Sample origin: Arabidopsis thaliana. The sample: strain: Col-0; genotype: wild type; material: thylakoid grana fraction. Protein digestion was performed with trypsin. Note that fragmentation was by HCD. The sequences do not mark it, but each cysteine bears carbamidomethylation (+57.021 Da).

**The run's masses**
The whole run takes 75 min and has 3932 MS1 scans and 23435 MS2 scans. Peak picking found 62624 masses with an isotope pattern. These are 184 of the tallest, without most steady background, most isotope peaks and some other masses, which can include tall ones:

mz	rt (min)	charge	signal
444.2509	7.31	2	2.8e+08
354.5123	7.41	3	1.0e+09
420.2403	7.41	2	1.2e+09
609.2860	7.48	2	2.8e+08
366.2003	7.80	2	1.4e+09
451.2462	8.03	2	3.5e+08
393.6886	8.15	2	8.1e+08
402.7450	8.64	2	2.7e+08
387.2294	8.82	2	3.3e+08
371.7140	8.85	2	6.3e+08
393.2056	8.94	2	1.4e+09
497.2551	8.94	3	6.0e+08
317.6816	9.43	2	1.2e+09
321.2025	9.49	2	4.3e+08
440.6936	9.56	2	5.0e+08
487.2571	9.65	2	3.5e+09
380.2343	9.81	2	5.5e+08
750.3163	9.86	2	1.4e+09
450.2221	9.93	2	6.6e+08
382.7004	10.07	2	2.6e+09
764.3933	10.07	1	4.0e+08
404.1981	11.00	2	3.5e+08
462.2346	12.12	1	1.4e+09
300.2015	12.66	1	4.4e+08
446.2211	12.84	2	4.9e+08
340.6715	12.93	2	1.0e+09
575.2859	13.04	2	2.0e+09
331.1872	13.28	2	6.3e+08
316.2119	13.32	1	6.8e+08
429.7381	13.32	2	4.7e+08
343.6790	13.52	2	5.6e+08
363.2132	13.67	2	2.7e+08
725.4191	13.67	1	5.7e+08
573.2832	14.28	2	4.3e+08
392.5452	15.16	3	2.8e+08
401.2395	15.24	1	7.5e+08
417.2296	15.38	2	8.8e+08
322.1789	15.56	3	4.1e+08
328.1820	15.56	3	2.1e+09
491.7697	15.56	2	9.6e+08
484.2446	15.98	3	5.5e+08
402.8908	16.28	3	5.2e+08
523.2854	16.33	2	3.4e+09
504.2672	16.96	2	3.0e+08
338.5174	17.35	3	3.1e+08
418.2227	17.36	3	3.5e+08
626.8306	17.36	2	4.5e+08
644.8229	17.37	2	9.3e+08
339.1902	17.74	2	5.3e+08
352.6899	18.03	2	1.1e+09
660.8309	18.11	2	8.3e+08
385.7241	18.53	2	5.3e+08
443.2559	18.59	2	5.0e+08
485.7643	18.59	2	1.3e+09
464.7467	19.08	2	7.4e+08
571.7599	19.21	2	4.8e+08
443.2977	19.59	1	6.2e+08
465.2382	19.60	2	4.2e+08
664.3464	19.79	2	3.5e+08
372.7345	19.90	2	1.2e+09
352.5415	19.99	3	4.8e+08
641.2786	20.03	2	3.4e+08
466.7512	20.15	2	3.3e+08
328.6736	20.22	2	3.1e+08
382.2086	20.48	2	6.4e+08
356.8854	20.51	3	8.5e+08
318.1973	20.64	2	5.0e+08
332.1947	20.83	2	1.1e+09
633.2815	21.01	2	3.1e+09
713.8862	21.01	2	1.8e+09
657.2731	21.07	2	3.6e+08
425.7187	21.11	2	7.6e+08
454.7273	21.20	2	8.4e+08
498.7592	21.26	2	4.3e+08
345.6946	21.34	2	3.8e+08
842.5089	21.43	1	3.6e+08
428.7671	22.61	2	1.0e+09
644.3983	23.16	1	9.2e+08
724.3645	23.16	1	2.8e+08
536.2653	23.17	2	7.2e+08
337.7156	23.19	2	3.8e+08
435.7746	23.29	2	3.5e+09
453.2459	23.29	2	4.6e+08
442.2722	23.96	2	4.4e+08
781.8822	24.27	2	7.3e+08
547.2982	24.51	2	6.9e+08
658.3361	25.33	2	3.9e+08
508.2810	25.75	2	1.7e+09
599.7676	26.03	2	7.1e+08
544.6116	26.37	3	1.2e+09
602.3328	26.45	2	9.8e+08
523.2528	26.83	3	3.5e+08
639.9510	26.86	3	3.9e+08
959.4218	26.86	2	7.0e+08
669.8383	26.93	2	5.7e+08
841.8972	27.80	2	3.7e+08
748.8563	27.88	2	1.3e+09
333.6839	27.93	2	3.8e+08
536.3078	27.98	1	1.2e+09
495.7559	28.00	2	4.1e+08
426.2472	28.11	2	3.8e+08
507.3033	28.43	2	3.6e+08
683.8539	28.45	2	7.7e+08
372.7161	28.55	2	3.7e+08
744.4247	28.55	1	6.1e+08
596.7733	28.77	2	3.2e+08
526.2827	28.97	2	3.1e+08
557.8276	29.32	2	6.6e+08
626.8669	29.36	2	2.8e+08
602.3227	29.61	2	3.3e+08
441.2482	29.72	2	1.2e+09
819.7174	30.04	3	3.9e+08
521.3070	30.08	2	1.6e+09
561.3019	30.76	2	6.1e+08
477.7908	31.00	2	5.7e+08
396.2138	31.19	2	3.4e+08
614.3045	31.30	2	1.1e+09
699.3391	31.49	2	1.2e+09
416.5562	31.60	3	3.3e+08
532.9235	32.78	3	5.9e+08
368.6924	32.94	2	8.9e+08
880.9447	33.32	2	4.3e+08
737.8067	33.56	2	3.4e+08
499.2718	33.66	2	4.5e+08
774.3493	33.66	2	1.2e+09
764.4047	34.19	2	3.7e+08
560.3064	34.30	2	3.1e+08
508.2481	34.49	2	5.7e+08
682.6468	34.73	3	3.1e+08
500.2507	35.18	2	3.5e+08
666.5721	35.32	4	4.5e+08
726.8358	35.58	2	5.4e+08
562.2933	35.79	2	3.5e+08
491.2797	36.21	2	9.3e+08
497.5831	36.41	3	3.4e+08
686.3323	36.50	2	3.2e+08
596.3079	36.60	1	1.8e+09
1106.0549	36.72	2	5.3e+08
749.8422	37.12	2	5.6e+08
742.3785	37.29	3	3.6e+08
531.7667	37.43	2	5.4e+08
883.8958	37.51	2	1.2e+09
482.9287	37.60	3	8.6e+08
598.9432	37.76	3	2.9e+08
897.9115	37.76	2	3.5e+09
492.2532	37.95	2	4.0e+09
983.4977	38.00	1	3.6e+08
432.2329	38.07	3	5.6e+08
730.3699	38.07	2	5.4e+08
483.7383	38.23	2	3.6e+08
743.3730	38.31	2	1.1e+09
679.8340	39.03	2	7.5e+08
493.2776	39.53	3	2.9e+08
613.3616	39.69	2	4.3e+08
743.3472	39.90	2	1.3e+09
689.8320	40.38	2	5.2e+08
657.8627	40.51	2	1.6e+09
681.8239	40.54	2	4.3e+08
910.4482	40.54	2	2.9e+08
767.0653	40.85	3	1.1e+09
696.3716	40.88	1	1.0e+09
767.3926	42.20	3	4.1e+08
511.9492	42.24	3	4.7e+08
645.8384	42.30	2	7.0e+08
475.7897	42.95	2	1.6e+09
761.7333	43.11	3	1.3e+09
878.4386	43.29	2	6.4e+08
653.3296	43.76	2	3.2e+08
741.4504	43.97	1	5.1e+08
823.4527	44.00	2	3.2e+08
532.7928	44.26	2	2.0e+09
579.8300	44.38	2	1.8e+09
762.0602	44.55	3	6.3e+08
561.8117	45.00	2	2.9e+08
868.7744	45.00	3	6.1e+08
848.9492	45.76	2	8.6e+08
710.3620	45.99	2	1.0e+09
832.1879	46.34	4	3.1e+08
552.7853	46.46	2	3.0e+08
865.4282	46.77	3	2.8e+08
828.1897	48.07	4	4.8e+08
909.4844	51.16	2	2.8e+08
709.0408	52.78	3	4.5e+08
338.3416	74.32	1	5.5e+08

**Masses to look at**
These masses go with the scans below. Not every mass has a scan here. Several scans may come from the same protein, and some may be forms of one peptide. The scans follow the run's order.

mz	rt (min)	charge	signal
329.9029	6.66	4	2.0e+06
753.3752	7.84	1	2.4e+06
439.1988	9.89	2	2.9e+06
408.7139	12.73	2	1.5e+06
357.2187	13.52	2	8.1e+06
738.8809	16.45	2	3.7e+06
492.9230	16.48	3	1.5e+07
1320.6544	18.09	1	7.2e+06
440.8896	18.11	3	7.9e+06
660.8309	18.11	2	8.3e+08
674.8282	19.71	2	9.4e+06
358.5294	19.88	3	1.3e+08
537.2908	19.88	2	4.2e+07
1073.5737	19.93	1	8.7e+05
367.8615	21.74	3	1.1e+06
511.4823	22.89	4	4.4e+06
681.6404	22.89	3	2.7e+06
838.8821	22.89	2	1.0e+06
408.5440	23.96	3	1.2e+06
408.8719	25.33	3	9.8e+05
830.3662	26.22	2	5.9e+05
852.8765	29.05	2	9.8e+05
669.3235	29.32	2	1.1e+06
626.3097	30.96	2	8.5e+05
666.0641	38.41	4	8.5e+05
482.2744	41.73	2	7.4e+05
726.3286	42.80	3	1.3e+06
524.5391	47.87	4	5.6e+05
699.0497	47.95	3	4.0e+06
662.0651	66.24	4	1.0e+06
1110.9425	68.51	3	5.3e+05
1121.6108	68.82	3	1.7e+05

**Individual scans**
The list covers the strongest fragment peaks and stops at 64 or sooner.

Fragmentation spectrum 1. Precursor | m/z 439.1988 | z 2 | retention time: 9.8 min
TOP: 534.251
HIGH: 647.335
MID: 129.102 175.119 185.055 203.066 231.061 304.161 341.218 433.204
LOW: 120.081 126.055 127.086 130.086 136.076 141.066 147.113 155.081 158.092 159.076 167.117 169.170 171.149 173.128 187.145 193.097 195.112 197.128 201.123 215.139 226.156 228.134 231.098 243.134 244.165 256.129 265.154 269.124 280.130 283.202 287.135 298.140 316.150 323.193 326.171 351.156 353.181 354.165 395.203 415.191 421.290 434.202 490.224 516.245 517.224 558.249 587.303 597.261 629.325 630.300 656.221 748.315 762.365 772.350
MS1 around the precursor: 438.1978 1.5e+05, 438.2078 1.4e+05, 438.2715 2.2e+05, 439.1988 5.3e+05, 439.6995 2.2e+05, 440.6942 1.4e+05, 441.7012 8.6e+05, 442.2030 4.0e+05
Peak assignments:
  175.119 y1
  304.161 y2
  433.204 y3
  534.251 y4
  647.335 y5
  762.365 y6
  231.061 b2
  158.092 y1-NH3
  287.135 y2-NH3
  415.191 y3-H2O
  516.245 y4-H2O
  517.224 y4-NH3
  629.325 y5-H2O
  203.066 a2
  316.150 a3
  187.145 int IT-CO
  197.128 int IT-H2O
  215.139 int IT
  231.098 int TE
Best match: DDITEER [0.99]
From: Photosystem I P700 chlorophyll a apoprotein A2 (psaB, P56767)

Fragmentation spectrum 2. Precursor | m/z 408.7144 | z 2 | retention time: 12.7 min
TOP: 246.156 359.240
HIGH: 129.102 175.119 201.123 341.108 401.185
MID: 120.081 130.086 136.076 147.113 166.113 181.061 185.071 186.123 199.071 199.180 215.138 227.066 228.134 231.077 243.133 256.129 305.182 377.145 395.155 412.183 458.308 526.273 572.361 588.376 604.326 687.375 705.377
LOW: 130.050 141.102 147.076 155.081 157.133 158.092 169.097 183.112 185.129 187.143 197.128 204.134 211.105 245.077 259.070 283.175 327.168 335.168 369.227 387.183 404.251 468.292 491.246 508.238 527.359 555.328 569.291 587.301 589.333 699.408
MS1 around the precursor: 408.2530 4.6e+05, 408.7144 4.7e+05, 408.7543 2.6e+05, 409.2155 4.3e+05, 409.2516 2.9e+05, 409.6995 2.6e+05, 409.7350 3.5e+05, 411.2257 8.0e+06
Peak assignments:
  175.119 y1
  246.156 y2
  359.240 y3
  458.308 y4
  687.375 y6
  245.077 b2
  158.092 y1-NH3
  555.328 y5-NH3
  227.066 b2-H2O
  341.108 b3-H2O
Best match: EDNVLAR [0.99]
From: Photosystem I P700 chlorophyll a apoprotein A2 (psaB, P56767)

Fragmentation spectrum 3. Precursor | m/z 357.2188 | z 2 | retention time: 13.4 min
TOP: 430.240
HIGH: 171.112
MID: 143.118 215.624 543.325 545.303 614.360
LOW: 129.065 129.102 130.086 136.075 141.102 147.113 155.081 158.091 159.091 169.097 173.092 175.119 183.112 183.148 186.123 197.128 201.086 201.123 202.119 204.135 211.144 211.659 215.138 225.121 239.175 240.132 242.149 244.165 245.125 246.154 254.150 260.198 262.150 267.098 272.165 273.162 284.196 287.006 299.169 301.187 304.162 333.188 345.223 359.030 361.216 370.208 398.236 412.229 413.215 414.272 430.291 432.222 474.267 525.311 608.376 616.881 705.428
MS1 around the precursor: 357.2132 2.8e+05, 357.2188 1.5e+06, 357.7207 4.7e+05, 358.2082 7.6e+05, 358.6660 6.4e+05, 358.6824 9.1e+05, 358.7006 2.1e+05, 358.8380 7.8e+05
Peak assignments:
  175.119 y1
  262.150 y2
  333.188 y3
  430.240 y4
  215.624 y4^2
  543.325 y5
  272.165 y5^2
  614.360 y6
  171.112 b2
  284.196 b3
  158.091 y1-NH3
  245.125 y2-NH3
  412.229 y4-H2O
  413.215 y4-NH3
  525.311 y5-H2O
  299.169 y6-NH3^2
  143.118 a2
  141.102 int PA-CO
  169.097 int PA
  183.148 int IP-CO
  211.144 int IP
Best match: VAIPASR [0.99]
From: Photosystem I P700 chlorophyll a apoprotein A2 (psaB, P56767)

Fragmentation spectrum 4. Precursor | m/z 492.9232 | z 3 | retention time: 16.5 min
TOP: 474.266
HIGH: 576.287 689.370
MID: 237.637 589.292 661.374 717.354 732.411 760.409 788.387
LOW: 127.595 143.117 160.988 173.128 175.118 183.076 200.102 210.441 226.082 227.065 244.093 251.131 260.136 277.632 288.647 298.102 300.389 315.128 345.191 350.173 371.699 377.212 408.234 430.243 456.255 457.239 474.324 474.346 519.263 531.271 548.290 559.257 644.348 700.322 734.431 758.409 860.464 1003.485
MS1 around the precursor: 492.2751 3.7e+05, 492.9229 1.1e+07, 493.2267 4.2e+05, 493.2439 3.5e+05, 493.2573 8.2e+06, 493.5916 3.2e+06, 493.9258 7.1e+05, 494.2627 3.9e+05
Peak assignments:
  175.118 y1
  377.212 y3
  474.266 y4
  237.637 y4^2
  589.292 y5
  717.354 y6
  788.387 y7
  519.263 b4
  260.136 b4^2
  576.287 b5
  288.647 b5^2
  689.370 b6
  345.191 b6^2
  760.409 b7
  1003.485 b9
  456.255 y4-H2O
  457.239 y4-NH3
  700.322 y6-NH3
  350.173 y6-H2O^2
  251.131 b4-H2O^2
  559.257 b5-NH3
  371.699 b7-H2O^2
  548.290 a5
  661.374 a6
  732.411 a7
  200.102 int AQ
  244.093 int QD
  315.128 int AQD
Best match: RFSQGLAQDPTTR [0.99]
From: Photosystem I P700 chlorophyll a apoprotein A2 (psaB, P56767)

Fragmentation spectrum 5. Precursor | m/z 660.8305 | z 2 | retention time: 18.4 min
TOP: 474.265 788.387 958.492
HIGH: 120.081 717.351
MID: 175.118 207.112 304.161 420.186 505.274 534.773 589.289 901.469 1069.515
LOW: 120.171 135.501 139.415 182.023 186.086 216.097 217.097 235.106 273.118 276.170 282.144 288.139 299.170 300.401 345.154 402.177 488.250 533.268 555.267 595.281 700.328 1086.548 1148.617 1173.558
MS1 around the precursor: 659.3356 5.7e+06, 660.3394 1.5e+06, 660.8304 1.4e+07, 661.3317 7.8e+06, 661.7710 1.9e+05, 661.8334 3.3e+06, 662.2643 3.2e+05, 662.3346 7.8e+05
Relative to scan 4, the neutral mass is about 156.10 Da lighter. Shared peaks include that scan's y1, y4, y5, y6 and y7. Moved by the same mass: that scan's b5 to 420.186 (b4 here), b6 to 533.268 (b5 here).
Peak assignments:
  175.118 y1
  474.265 y4
  589.289 y5
  717.351 y6
  788.387 y7
  901.469 y8
  958.492 y9
  1086.548 y10
  235.106 b2
  420.186 b4
  533.268 b5
  700.328 y6-NH3
  1069.515 y10-NH3
  534.773 y10-H2O^2
  217.097 b2-H2O
  345.154 b3-H2O
  402.177 b4-H2O
  207.112 a2
  505.274 a5
  186.086 int QG
  216.097 int SQ
  273.118 int SQG
  299.170 int QGL
  120.081 imm(F)
Best match: FSQGLAQDPTTR [0.99]
From: Photosystem I P700 chlorophyll a apoprotein A2 (psaB, P56767)

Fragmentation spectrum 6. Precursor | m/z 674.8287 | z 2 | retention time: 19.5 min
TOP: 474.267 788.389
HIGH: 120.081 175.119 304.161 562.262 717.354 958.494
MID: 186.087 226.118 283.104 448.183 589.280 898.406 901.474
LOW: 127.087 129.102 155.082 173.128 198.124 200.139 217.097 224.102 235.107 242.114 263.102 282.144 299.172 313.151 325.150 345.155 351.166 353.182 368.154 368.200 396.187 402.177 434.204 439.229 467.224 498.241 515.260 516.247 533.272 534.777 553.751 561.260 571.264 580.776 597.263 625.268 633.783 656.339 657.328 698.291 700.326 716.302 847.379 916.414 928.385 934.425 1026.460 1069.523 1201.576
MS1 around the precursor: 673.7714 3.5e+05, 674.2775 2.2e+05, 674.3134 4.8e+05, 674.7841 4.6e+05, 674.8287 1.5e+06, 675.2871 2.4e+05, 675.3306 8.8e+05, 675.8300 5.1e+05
Against scan 5, the neutral mass is about 28.00 Da heavier. The peaks in common include scan 5's y1, y4, y6, y7, y8 and y9. Moved by the same mass: scan 5's b2 to 263.102, b4 to 448.183.
Peak assignments:
  175.119 y1
  474.267 y4
  717.354 y6
  788.389 y7
  901.474 y8
  958.494 y9
  1201.576 y11
  263.102 b2
  448.183 b4
  700.326 y6-NH3
  1069.523 y10-NH3
  534.777 y10-H2O^2
  235.107 a2
  186.087 int QG
  299.172 int QGL
  120.081 imm(F)
Best match: FS(+27.99)QGLAQDPTTR [0.70] or (+27.99)-FSQGLAQDPTTR [0.20] or something unlisted [0.10]
The peaks do not settle the modification site.
From: Photosystem I P700 chlorophyll a apoprotein A2 (psaB, P56767)

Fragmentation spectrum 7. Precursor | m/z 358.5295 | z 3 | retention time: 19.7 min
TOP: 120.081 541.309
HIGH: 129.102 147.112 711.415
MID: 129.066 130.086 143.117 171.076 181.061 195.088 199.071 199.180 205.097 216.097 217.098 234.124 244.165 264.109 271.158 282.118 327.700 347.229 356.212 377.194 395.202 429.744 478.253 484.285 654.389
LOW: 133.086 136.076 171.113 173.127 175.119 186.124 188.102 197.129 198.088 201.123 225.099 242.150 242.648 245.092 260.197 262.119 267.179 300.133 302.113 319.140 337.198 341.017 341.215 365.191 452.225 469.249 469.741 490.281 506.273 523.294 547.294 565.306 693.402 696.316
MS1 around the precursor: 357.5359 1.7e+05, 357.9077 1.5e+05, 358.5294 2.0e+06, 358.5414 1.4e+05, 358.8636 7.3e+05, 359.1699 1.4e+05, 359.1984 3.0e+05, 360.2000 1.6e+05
Peak assignments:
  147.112 y1
  260.197 y2
  347.229 y3
  484.285 y4
  242.648 y4^2
  541.309 y5
  271.158 y5^2
  654.389 y6
  327.700 y6^2
  711.415 y7
  356.212 y7^2
  429.744 y8^2
  216.097 b2
  129.102 y1-H2O
  130.086 y1-NH3
  523.294 y5-H2O
  693.402 y7-H2O
  478.253 y9-NH3^2
  198.088 b2-H2O
  199.071 b2-NH3
  188.102 a2
  143.117 int GI-CO
  171.113 int GI
  173.127 int SI-CO
  195.088 int GH
  201.123 int SI
  205.097 int FG
  225.099 int HS
  234.124 int NF-CO
  262.119 int NF
  264.109 int GHS-H2O
  282.118 int GHS
  319.140 int NFG
  365.191 int GIGH
  395.202 int IGHS
  120.081 imm(F)
Best match: TNFGIGHSIK [0.99]
From: Photosystem I P700 chlorophyll a apoprotein A2 (psaB, P56767)

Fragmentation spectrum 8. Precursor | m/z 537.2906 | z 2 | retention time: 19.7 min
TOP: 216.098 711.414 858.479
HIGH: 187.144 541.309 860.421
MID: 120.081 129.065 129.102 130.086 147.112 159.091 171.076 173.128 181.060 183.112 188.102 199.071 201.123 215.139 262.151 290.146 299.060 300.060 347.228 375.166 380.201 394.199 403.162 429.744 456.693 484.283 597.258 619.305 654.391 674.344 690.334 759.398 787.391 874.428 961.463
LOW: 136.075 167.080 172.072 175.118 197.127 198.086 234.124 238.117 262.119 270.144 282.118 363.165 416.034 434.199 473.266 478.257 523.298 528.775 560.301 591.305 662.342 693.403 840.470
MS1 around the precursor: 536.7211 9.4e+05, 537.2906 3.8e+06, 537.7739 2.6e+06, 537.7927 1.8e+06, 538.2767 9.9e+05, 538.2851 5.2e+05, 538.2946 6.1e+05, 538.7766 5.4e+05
The same neutral mass as scan 7, at another charge and at about the same time. Recurring here: that scan's b2, y1, y3, y4, y5, y6, y7 and y8^2.
Peak assignments:
  147.112 y1
  347.228 y3
  484.283 y4
  541.309 y5
  654.391 y6
  711.414 y7
  858.479 y8
  429.744 y8^2
  216.098 b2
  363.165 b3
  129.102 y1-H2O
  130.086 y1-NH3
  523.298 y5-H2O
  262.151 y5-H2O^2
  693.403 y7-H2O
  840.470 y8-H2O
  478.257 y9-NH3^2
  198.086 b2-H2O
  199.071 b2-NH3
  403.162 b4-NH3
  188.102 a2
  528.775 p-NH3^2
  173.128 int SI-CO
  183.112 int SI-H2O
  201.123 int SI
  234.124 int NF-CO
  262.119 int NF
  282.118 int GHS
  120.081 imm(F)
Best match: TNFGIGHSIK [0.99]
From: Photosystem I P700 chlorophyll a apoprotein A2 (psaB, P56767)

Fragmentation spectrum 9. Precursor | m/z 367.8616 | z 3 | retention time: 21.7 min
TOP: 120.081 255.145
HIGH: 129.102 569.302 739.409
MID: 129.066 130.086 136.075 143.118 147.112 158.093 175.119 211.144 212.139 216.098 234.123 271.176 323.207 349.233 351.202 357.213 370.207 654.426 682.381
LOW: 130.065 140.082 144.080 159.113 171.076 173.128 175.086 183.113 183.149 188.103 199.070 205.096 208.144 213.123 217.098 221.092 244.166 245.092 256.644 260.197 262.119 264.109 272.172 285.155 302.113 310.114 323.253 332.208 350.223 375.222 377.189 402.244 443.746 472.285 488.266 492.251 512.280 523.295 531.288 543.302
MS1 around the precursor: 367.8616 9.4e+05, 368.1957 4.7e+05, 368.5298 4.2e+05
Against scan 7, the neutral mass is about 28.00 Da heavier. Recurring here: scan 7's b2, y1 and y2. Moved by the same mass, divided by the ion's charge: that scan's y3 to 375.222, y4 to 512.280, y4^2 to 256.644, y5 to 569.302, y5^2 to 285.155.
Peak assignments:
  147.112 y1
  260.197 y2
  375.222 y3
  512.280 y4
  256.644 y4^2
  569.302 y5
  285.155 y5^2
  682.381 y6
  739.409 y7
  370.207 y7^2
  443.746 y8^2
  216.098 b2
  129.102 y1-H2O
  130.086 y1-NH3
  357.213 y3-H2O
  492.251 y9-NH3^2
  199.070 b2-NH3
  188.103 a2
  310.114 int GHS(+27.99)
  120.081 imm(F)
Best match: TNFGIGHS(+27.99)IK [0.90]
From: Photosystem I P700 chlorophyll a apoprotein A2 (psaB, P56767)

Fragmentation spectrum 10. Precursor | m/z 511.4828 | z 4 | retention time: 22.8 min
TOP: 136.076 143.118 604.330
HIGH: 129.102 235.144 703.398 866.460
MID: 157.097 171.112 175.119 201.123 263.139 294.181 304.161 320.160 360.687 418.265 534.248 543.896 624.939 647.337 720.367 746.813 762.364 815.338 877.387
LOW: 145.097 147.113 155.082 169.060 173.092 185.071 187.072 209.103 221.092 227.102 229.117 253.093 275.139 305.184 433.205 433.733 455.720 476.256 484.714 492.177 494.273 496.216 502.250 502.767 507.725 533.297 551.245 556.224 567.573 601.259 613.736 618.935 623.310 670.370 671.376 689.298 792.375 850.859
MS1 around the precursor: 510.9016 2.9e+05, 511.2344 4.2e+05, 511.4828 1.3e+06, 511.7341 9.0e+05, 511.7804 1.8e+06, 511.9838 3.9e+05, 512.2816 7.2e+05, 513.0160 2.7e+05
Compared with scan 1, this peptide measures about 1165.52 Da heavier. Recurring here: scan 1's y1, y2, y3, y4, y5 and y6.
Peak assignments:
  175.119 y1
  304.161 y2
  433.205 y3
  534.248 y4
  647.337 y5
  762.364 y6
  877.387 y7
  507.725 y8^2
  551.245 y9^2
  689.298 y11^2
  746.813 y12^2
  815.338 y13^2
  543.896 y13^3
  850.859 y14^2
  567.573 y14^3
  601.259 y15^3
  624.939 y16^3
  171.112 b2
  143.118 a2
Best match: GIATAHDFESHDDITEER [0.99]
From: Photosystem I P700 chlorophyll a apoprotein A2 (psaB, P56767)

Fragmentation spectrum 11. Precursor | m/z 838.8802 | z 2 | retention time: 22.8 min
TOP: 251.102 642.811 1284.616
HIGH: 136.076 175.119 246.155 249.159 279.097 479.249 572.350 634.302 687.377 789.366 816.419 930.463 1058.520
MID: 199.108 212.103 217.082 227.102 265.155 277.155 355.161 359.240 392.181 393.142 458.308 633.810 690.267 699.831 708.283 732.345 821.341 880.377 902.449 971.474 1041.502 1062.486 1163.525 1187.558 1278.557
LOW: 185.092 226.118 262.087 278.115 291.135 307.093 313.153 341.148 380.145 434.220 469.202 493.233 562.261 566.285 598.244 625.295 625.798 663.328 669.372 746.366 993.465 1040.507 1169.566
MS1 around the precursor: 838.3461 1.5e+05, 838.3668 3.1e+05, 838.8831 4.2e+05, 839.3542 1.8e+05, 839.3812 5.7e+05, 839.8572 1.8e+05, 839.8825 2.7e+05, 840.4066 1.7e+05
Compared with scan 2, the neutral mass is about 860.33 Da heavier. The peaks in common include that scan's y1, y2, y3, y4 and y6.
Peak assignments:
  175.119 y1
  246.155 y2
  359.240 y3
  458.308 y4
  572.350 y5
  687.377 y6
  816.419 y7
  930.463 y8
  1058.520 y9
  1187.558 y10
  1284.616 y11
  642.811 y11^2
  699.831 y12^2
  279.097 b2
  393.142 b3
  669.372 y6-H2O
  1040.507 y9-H2O
  1041.502 y9-NH3
  633.810 y11-H2O^2
  634.302 y11-NH3^2
  251.102 a2
  199.108 int PE-CO
  212.103 int NP
  227.102 int PE
  278.115 int YN
  341.148 int NPE
  355.161 int PEQ
  469.202 int NPEQ
  598.244 int PEQNE
  136.076 imm(Y)
Best match: DYNPEQNEDNVLAR [0.99]
From: Photosystem I P700 chlorophyll a apoprotein A2 (psaB, P56767)

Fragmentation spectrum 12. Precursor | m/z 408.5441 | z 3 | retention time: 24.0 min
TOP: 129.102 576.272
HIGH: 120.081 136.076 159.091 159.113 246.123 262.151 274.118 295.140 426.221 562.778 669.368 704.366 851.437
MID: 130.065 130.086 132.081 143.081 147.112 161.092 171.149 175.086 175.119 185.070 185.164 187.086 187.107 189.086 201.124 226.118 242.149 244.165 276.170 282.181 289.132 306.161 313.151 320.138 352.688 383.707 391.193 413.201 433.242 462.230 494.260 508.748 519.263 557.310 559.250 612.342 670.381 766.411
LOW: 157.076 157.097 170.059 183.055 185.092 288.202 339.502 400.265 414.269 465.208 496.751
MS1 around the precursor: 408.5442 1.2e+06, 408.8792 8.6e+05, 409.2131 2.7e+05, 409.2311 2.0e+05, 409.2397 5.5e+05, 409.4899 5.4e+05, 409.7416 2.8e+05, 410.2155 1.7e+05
Peak assignments:
  175.119 y1
  262.151 y2
  391.193 y3
  462.230 y4
  576.272 y5
  704.366 y6
  352.688 y6^2
  851.437 y7
  426.221 y7^2
  519.263 y8^2
  562.778 y9^2
  187.107 b2
  559.250 y5-NH3
  159.113 a2
  246.123 int SW-CO
  274.118 int SW
  276.170 int FK
  120.081 imm(F)
  159.091 imm(W)
Best match: VSWFKNAESR [0.99]
From: Photosystem I P700 chlorophyll a apoprotein A2 (psaB, P56767)

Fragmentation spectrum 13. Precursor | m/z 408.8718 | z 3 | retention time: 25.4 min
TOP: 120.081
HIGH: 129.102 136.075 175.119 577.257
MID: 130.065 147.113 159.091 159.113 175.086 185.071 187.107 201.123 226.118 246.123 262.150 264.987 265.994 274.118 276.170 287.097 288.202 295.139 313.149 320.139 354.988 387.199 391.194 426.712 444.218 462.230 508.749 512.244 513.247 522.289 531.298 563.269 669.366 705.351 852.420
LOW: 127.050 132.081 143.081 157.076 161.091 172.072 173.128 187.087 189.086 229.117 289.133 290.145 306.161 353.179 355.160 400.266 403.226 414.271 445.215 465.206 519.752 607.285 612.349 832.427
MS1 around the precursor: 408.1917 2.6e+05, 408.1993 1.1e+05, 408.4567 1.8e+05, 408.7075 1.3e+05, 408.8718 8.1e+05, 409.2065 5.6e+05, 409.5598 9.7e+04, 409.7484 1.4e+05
Compared with scan 12, the neutral mass is about 0.98 Da heavier. Shared peaks include scan 12's b2, y1, y2, y3 and y4. Shifted by that mass, divided by the ion's charge: that scan's y5 to 577.257, y6 to 705.351, y6^2 to 353.179, y7 to 852.420, y7^2 to 426.712.
Peak assignments:
  175.119 y1
  262.150 y2
  391.194 y3
  462.230 y4
  577.257 y5
  289.133 y5^2
  705.351 y6
  353.179 y6^2
  852.420 y7
  426.712 y7^2
  519.752 y8^2
  563.269 y9^2
  187.107 b2
  444.218 y4-H2O
  159.113 a2
  246.123 int SW-CO
  274.118 int SW
  276.170 int FK
  120.081 imm(F)
  159.091 imm(W)
Best match: VSWFKN(+0.98)AESR [0.99]
From: Photosystem I P700 chlorophyll a apoprotein A2 (psaB, P56767)

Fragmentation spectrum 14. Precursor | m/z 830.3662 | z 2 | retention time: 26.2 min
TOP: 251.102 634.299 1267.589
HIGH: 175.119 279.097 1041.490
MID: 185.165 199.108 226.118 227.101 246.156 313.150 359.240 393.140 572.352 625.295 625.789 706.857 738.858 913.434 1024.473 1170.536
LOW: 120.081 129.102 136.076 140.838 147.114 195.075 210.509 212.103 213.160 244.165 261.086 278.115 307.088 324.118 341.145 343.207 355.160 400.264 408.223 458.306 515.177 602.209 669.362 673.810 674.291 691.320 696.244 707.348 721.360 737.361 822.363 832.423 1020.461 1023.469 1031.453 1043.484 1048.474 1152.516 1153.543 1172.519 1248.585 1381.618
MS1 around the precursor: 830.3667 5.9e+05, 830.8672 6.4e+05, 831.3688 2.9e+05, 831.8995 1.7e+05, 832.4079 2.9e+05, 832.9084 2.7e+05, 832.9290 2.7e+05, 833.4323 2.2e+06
Compared with scan 11, this peptide measures about 17.03 Da lighter. Recurring here: that scan's b2, b3, y1, y2, y3, y4 and y5. Moved by the same mass, divided by the ion's charge: scan 11's y8 to 913.434, y9 to 1041.490, y10 to 1170.536, y11 to 1267.589, y11^2 to 634.299.
Peak assignments:
  175.119 y1
  246.156 y2
  359.240 y3
  458.306 y4
  572.352 y5
  913.434 y8
  1041.490 y9
  1170.536 y10
  1267.589 y11
  634.299 y11^2
  691.320 y12^2
  279.097 b2
  393.140 b3
  669.362 y6-H2O
  1024.473 y9-NH3
  1152.516 y10-H2O
  625.295 y11-H2O^2
  625.789 y11-NH3^2
  261.086 b2-H2O
  602.209 b5-NH3
  251.102 a2
  185.165 int VL-CO
  199.108 int PE-CO
  212.103 int NP
  213.160 int VL
  227.101 int PE
  278.115 int YN
  341.145 int NPE
  355.160 int PEQ
  696.244 int PEQN(-17.03)ED
  136.076 imm(Y)
Best match: DYNPEQN(-17.03)EDNVLAR [0.70] or something unlisted [0.30]
From: Photosystem I P700 chlorophyll a apoprotein A2 (psaB, P56767), if the peptide is right

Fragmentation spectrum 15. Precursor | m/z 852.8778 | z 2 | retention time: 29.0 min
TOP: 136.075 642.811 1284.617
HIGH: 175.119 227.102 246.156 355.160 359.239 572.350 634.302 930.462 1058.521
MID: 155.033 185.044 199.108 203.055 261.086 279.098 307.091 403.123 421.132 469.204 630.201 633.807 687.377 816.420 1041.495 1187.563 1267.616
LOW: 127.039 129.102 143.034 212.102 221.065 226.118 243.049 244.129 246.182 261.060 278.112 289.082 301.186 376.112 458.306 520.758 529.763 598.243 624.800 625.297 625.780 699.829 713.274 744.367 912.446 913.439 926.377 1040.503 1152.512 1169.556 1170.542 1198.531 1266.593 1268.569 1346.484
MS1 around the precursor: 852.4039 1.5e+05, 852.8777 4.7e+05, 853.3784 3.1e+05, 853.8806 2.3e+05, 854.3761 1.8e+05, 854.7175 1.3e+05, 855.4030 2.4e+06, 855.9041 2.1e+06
Relative to scan 11, this peptide measures about 28.00 Da heavier. The peaks in common include scan 11's y6, y7, y8, y9, y10, y11, y11^2 and y12^2. Shifted by that mass: scan 11's b2 to 307.091, b3 to 421.132.
Peak assignments:
  175.119 y1
  246.156 y2
  359.239 y3
  458.306 y4
  572.350 y5
  687.377 y6
  816.420 y7
  930.462 y8
  1058.521 y9
  529.763 y9^2
  1187.563 y10
  1284.617 y11
  642.811 y11^2
  699.829 y12^2
  307.091 b2
  421.132 b3
  912.446 y8-H2O
  913.439 y8-NH3
  1040.503 y9-H2O
  1041.495 y9-NH3
  520.758 y9-H2O^2
  1169.556 y10-H2O
  1170.542 y10-NH3
  1266.593 y11-H2O
  633.807 y11-H2O^2
  634.302 y11-NH3^2
  289.082 b2-H2O
  403.123 b3-H2O
  630.201 b5-NH3
  279.098 a2
  199.108 int PE-CO
  212.102 int NP
  227.102 int PE
  278.112 int YN
  355.160 int PEQ
  469.204 int NPEQ
  598.243 int PEQNE
  713.274 int PEQNED
  136.075 imm(Y)
Best match: (+27.99)-DYNPEQNEDNVLAR [0.70] or something unlisted [0.30]
From: Photosystem I P700 chlorophyll a apoprotein A2 (psaB, P56767), if the peptide is right

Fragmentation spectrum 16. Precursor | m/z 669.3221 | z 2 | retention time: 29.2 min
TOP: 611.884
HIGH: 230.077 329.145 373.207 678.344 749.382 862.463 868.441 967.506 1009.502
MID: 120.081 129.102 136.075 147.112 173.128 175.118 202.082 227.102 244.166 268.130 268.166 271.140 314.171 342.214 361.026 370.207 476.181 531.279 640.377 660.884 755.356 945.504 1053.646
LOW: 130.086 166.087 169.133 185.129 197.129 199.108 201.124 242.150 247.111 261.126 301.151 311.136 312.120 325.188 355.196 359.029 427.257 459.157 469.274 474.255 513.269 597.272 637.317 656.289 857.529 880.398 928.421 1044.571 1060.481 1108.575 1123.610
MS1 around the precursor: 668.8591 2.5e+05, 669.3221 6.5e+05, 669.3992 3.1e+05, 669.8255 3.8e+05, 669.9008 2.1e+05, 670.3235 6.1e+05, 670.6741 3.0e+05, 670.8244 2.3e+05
Peak assignments:
  147.112 y1
  373.207 y3
  474.255 y4
  531.279 y5
  678.344 y6
  749.382 y7
  862.463 y8
  1009.502 y9
  1108.575 y10
  230.077 b2
  329.145 b3
  476.181 b4
  129.102 y1-H2O
  130.086 y1-NH3
  355.196 y3-H2O
  513.269 y5-H2O
  945.504 y9-CH4SO
  1044.571 y10-CH4SO
  311.136 b3-H2O
  312.120 b3-NH3
  459.157 b4-NH3
  202.082 a2
  301.151 a3
  185.129 int LA
  199.108 int TP
  227.102 int PE
  247.111 int VM(+15.99)
  261.126 int M(+15.99)L
  120.081 imm(F)
Best match: NDVM(+15.99)LAFGTPEK [0.99]
From: Photosystem I P700 chlorophyll a apoprotein A2 (psaB, P56767)

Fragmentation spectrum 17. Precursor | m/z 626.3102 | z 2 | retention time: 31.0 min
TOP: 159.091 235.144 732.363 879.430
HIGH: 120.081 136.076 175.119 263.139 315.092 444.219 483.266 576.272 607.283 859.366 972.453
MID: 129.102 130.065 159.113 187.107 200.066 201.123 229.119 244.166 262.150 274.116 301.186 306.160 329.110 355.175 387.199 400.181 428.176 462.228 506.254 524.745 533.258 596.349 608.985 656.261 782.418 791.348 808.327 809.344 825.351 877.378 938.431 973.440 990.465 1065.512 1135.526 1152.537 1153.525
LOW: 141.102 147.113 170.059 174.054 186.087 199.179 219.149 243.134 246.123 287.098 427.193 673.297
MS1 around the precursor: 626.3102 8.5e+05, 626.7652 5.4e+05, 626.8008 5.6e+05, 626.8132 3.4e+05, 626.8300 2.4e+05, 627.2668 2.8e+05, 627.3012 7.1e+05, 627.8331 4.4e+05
Relative to scan 12, this peptide measures about 28.00 Da heavier. The peaks in common include that scan's b2, y1, y2, y4 and y5. Moved by the same mass, divided by the ion's charge: that scan's y6 to 732.363, y7 to 879.430, y8^2 to 533.258.
Peak assignments:
  175.119 y1
  262.150 y2
  462.228 y4
  576.272 y5
  732.363 y6
  879.430 y7
  1065.512 y8
  533.258 y8^2
  1152.537 y9
  187.107 b2
  990.465 b8
  444.219 y4-H2O
  524.745 y8-NH3^2
  355.175 b3-H2O
  972.453 b8-H2O
  973.440 b8-NH3
  159.113 a2
  186.087 int NA
  246.123 int SW-CO
  274.116 int SW
  120.081 imm(F)
  159.091 imm(W)
Best match: VSWFK(+27.99)NAESR [0.90]
From: Photosystem I P700 chlorophyll a apoprotein A2 (psaB, P56767)

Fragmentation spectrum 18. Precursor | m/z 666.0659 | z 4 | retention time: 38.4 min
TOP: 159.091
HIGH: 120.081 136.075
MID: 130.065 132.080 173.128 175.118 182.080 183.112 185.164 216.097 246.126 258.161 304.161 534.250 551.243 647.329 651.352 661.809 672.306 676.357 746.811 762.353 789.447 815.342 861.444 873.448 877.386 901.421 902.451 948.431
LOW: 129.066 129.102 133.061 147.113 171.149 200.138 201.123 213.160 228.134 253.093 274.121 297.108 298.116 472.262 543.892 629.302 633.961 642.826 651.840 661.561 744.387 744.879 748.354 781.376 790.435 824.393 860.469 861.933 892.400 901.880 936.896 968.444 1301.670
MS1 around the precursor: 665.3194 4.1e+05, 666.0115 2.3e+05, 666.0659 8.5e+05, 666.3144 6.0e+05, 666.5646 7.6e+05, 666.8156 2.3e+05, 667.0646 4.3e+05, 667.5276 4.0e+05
Compared with scan 10, the neutral mass is about 618.33 Da heavier. The peaks in common include scan 10's y4, y5, y6, y7, y9^2, y12^2, y13^2 and y13^3. Shifted by that mass: that scan's b2 to 789.447 (b6 here).
Peak assignments:
  175.118 y1
  304.161 y2
  534.250 y4
  647.329 y5
  762.353 y6
  877.386 y7
  551.243 y9^2
  746.811 y12^2
  815.342 y13^2
  543.892 y13^3
  936.896 y16^2
  472.262 b3
  676.357 b5
  789.447 b6
  860.469 b7
  642.826 b11^2
  824.393 b14^2
  633.961 b16^3
  672.306 b17^3
  661.561 p-H2O^4
  661.809 p-NH3^4
  253.093 int HD
  120.081 imm(F)
  159.091 imm(W)
Best match: RIW(+15.99)FGIATAHDFESHDDITEER [0.70] or something unlisted [0.30]
From: Photosystem I P700 chlorophyll a apoprotein A2 (psaB, P56767), if the peptide is right

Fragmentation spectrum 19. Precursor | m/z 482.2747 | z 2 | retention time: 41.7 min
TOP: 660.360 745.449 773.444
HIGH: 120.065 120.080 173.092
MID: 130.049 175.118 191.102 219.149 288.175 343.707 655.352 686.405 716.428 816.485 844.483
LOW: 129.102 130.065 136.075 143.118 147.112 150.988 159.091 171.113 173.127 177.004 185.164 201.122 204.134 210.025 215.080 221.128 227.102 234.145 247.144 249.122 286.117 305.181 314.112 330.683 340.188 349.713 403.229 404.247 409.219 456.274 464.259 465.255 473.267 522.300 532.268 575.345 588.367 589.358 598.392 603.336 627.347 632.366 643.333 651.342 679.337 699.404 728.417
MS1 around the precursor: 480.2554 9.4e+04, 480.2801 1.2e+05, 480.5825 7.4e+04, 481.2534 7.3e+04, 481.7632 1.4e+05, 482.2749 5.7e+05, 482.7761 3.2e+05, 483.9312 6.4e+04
Peak assignments:
  120.065 y1
  191.102 y2
  456.274 b3
  603.336 b4
  660.360 b5
  330.683 b5^2
  773.444 b6
  844.483 b7
  173.092 y2-H2O
  643.333 b5-NH3
  575.345 a4
  632.366 a5
  745.449 a6
  816.485 a7
  473.267 p-H2O^2
  143.118 int GI-CO
  171.113 int GI
  120.080 imm(F)
  159.091 imm(W)
Best match: RIWFGIAT [0.95]
From: Photosystem I P700 chlorophyll a apoprotein A2 (psaB, P56767)

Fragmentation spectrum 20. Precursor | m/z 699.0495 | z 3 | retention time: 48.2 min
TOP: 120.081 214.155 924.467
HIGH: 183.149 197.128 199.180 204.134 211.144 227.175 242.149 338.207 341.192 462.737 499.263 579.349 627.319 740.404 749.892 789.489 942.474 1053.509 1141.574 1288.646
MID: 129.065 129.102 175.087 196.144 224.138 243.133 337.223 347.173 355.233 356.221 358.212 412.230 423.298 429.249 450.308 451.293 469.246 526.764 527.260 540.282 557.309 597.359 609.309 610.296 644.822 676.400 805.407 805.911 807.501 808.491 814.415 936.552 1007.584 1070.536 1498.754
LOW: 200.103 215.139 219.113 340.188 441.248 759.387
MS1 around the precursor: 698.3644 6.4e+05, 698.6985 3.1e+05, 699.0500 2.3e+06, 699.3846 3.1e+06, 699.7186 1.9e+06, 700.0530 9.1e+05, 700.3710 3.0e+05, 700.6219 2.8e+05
Peak assignments:
  204.134 y2
  341.192 y3
  412.230 y4
  499.263 y5
  627.319 y6
  740.404 y7
  942.474 y8
  1070.536 y9
  1141.574 y10
  1288.646 y11
  644.822 y11^2
  749.892 y13^2
  814.415 y14^2
  242.149 b2
  355.233 b3
  597.359 b5
  807.501 b7
  129.102 y1-H2O
  609.309 y6-H2O
  610.296 y6-NH3
  924.467 y8-H2O
  462.737 y8-H2O^2
  1053.509 y9-NH3
  526.764 y9-H2O^2
  527.260 y9-NH3^2
  805.407 y14-H2O^2
  224.138 b2-H2O
  337.223 b3-H2O
  338.207 b3-NH3
  450.308 b4-H2O
  451.293 b4-NH3
  579.349 b5-H2O
  676.400 b6-H2O
  789.489 b7-H2O
  936.552 b8-H2O
  1007.584 b9-H2O
  214.155 a2
  183.149 int PI-CO
  199.180 int IL-CO
  200.103 int AQ
  211.144 int PI
  215.139 int IE-CO
  219.113 int FA
  227.175 int IL
  243.133 int IE
  340.188 int IEP
  347.173 int FAQ
  356.221 int LIE
  358.212 int PIF
  429.249 int PIFA
  557.309 int PIFAQ
  120.081 imm(F)
  805.911 y14-H2O^2 13C
Best match: QILIEPIFAQW(+15.99)IQSAHGK [0.90]
From: Photosystem I P700 chlorophyll a apoprotein A2 (psaB, P56767)

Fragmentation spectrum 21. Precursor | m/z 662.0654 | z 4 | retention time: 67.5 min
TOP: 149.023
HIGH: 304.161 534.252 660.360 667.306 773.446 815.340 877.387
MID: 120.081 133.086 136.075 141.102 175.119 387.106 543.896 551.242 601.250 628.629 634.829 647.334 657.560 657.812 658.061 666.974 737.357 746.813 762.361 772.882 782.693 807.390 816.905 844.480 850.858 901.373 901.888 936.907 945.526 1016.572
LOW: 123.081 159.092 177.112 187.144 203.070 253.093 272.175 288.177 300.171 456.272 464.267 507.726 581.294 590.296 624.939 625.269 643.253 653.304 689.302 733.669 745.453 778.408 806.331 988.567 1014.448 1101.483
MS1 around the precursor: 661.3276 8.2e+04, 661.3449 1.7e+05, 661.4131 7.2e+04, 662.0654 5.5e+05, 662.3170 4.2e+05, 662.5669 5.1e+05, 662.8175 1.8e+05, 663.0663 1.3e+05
Compared with scan 10, the neutral mass is about 602.33 Da heavier. Shared peaks include that scan's y9^2, y11^2, y12^2, y13^2, y13^3, y14^2, y15^3 and y16^3. Moved by the same mass: that scan's b2 to 773.446 (b6 here).
Peak assignments:
  175.119 y1
  304.161 y2
  534.252 y4
  647.334 y5
  762.361 y6
  877.387 y7
  1014.448 y8
  507.726 y8^2
  1101.483 y9
  551.242 y9^2
  689.302 y11^2
  746.813 y12^2
  815.340 y13^2
  543.896 y13^3
  850.858 y14^2
  901.373 y15^2
  601.250 y15^3
  936.907 y16^2
  624.939 y16^3
  456.272 b3
  660.360 b5
  773.446 b6
  844.480 b7
  945.526 b8
  1016.572 b9
  634.829 b11^2
  772.882 b13^2
  590.296 b15^3
  628.629 b16^3
  666.974 b17^3
  806.331 y13-H2O^2
  464.267 b8-H2O^2
  807.390 b14-H2O^2
  745.453 a6
  988.567 a9
  657.560 p-H2O^4
  657.812 p-NH3^4
  253.093 int HD
  272.175 int IW-CO
  300.171 int IW
  120.081 imm(F)
  159.092 imm(W)
  625.269 y16^3 13C
  658.061 p-NH3^4 13C
  667.306 b17^3 13C
Best match: RIWFGIATAHDFESHDDITEER [0.99]
From: Photosystem I P700 chlorophyll a apoprotein A2 (psaB, P56767)

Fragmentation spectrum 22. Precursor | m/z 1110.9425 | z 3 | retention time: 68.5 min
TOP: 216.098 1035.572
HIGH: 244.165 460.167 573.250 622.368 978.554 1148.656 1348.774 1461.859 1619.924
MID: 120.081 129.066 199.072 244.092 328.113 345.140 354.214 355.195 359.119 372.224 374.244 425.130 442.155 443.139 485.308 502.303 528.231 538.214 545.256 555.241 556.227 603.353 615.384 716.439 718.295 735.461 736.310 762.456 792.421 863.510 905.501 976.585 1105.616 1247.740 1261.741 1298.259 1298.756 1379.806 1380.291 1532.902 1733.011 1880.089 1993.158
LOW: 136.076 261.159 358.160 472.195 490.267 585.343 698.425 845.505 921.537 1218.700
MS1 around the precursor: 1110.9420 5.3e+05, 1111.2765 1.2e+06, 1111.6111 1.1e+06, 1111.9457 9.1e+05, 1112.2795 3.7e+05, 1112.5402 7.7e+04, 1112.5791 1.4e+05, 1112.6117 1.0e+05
Peak assignments:
  244.165 y2
  372.224 y3
  485.308 y4
  622.368 y5
  921.537 y7
  978.554 y8
  1035.572 y9
  1148.656 y10
  1261.741 y11
  1348.774 y12
  1461.859 y13
  1532.902 y14
  1619.924 y15
  1733.011 y16
  1880.089 y17
  1993.158 y18
  1247.740 y23^2
  1298.259 y24^2
  216.098 b2
  345.140 b3
  460.167 b4
  573.250 b5
  736.310 b6
  354.214 y3-H2O
  355.195 y3-NH3
  199.072 b2-NH3
  328.113 b3-NH3
  442.155 b4-H2O
  443.139 b4-NH3
  555.241 b5-H2O
  556.227 b5-NH3
  545.256 a5
  129.066 int GA
  244.092 int NE
  261.159 int LF
  358.160 int EDL
  359.119 int NED
  374.244 int LFL
  120.081 imm(F)
  136.076 imm(Y)
  1298.756 y24^2 13C
Best match: TNEDLYTGALFLLFLSALSLIGGWLHLQPK [0.99]
From: Photosystem I P700 chlorophyll a apoprotein A2 (psaB, P56767)

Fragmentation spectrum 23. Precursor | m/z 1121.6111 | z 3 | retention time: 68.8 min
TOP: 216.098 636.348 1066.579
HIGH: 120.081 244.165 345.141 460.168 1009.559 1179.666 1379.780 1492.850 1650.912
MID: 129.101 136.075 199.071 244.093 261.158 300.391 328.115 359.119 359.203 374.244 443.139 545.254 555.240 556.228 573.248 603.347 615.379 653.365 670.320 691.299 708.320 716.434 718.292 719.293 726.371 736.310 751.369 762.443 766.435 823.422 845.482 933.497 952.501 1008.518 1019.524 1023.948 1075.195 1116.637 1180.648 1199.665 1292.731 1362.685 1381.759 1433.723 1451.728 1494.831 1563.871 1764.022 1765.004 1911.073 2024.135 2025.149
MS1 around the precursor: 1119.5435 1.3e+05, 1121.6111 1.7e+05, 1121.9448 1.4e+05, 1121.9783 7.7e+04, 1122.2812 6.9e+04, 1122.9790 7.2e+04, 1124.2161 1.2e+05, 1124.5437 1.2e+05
Peak assignments:
  244.165 y2
  1180.648 y10
  1765.004 y16
  2025.149 y18
  216.098 b2
  345.141 b3
  460.168 b4
  573.248 b5
  736.310 b6
  1451.728 b13
  129.101 y1-H2O
  199.071 b2-NH3
  328.115 b3-NH3
  443.139 b4-NH3
  555.240 b5-H2O
  556.228 b5-NH3
  718.292 b6-H2O
  719.293 b6-NH3
  1433.723 b13-H2O
  545.254 a5
  708.320 a6
  359.119 int NED
  374.244 int LFL
  120.081 imm(F)
  136.075 imm(Y)
Best match: TNEDLYTGALFLLFLSALSLIGGW(+31.99)LHLQPK [0.35] or something unlisted [0.65]
From: Photosystem I P700 chlorophyll a apoprotein A2 (psaB, P56767), if the peptide is right

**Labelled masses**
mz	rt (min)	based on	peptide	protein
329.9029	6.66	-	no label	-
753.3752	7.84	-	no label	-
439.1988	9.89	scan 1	DDITEER	psaB
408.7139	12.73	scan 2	EDNVLAR	psaB
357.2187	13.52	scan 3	VAIPASR	psaB
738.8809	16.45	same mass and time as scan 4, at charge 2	RFSQGLAQDPTTR	psaB
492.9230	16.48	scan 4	RFSQGLAQDPTTR	psaB
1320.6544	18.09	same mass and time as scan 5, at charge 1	FSQGLAQDPTTR	psaB
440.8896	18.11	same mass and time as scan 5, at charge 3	FSQGLAQDPTTR	psaB
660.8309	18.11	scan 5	FSQGLAQDPTTR	psaB
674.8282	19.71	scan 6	FS(+27.99)QGLAQDPTTR (site uncertain)	psaB
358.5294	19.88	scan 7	TNFGIGHSIK	psaB
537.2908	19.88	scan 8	TNFGIGHSIK	psaB
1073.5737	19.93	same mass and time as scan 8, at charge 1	TNFGIGHSIK	psaB
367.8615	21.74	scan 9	TNFGIGHS(+27.99)IK	psaB
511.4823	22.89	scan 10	GIATAHDFESHDDITEER	psaB
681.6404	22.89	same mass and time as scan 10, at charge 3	GIATAHDFESHDDITEER	psaB
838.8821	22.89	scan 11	DYNPEQNEDNVLAR	psaB
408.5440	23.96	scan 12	VSWFKNAESR	psaB
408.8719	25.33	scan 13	VSWFKN(+0.98)AESR	psaB
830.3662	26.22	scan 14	DYNPEQN(-17.03)EDNVLAR (uncertain)	psaB, if the peptide is right
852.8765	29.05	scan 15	(+27.99)-DYNPEQNEDNVLAR (uncertain)	psaB, if the peptide is right
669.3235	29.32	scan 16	NDVM(+15.99)LAFGTPEK	psaB
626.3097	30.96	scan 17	VSWFK(+27.99)NAESR	psaB
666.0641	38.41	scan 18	RIW(+15.99)FGIATAHDFESHDDITEER (uncertain)	psaB, if the peptide is right
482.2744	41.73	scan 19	RIWFGIAT	psaB
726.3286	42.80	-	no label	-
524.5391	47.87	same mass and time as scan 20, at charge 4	QILIEPIFAQW(+15.99)IQSAHGK	psaB
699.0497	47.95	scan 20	QILIEPIFAQW(+15.99)IQSAHGK	psaB
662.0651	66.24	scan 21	RIWFGIATAHDFESHDDITEER	psaB
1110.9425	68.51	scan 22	TNEDLYTGALFLLFLSALSLIGGWLHLQPK	psaB
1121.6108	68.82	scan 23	TNEDLYTGALFLLFLSALSLIGGW(+31.99)LHLQPK (only a guess)	psaB, if the peptide is right

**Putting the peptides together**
- Scans 1, 2, 3, 4, 5, 6, 7, 8, 9, 10, 11, 12, 13, 16, 17, 19, 20, 21 and 22: 14 peptides of Photosystem I P700 chlorophyll a apoprotein A2 (psaB, P56767). These scans cover residues 7-41, 131-160, 165-174, 197-203, 293-302, 397-410 and 440-469 of its 734 residues. Scans 14, 15, 18 and 23 may belong here too.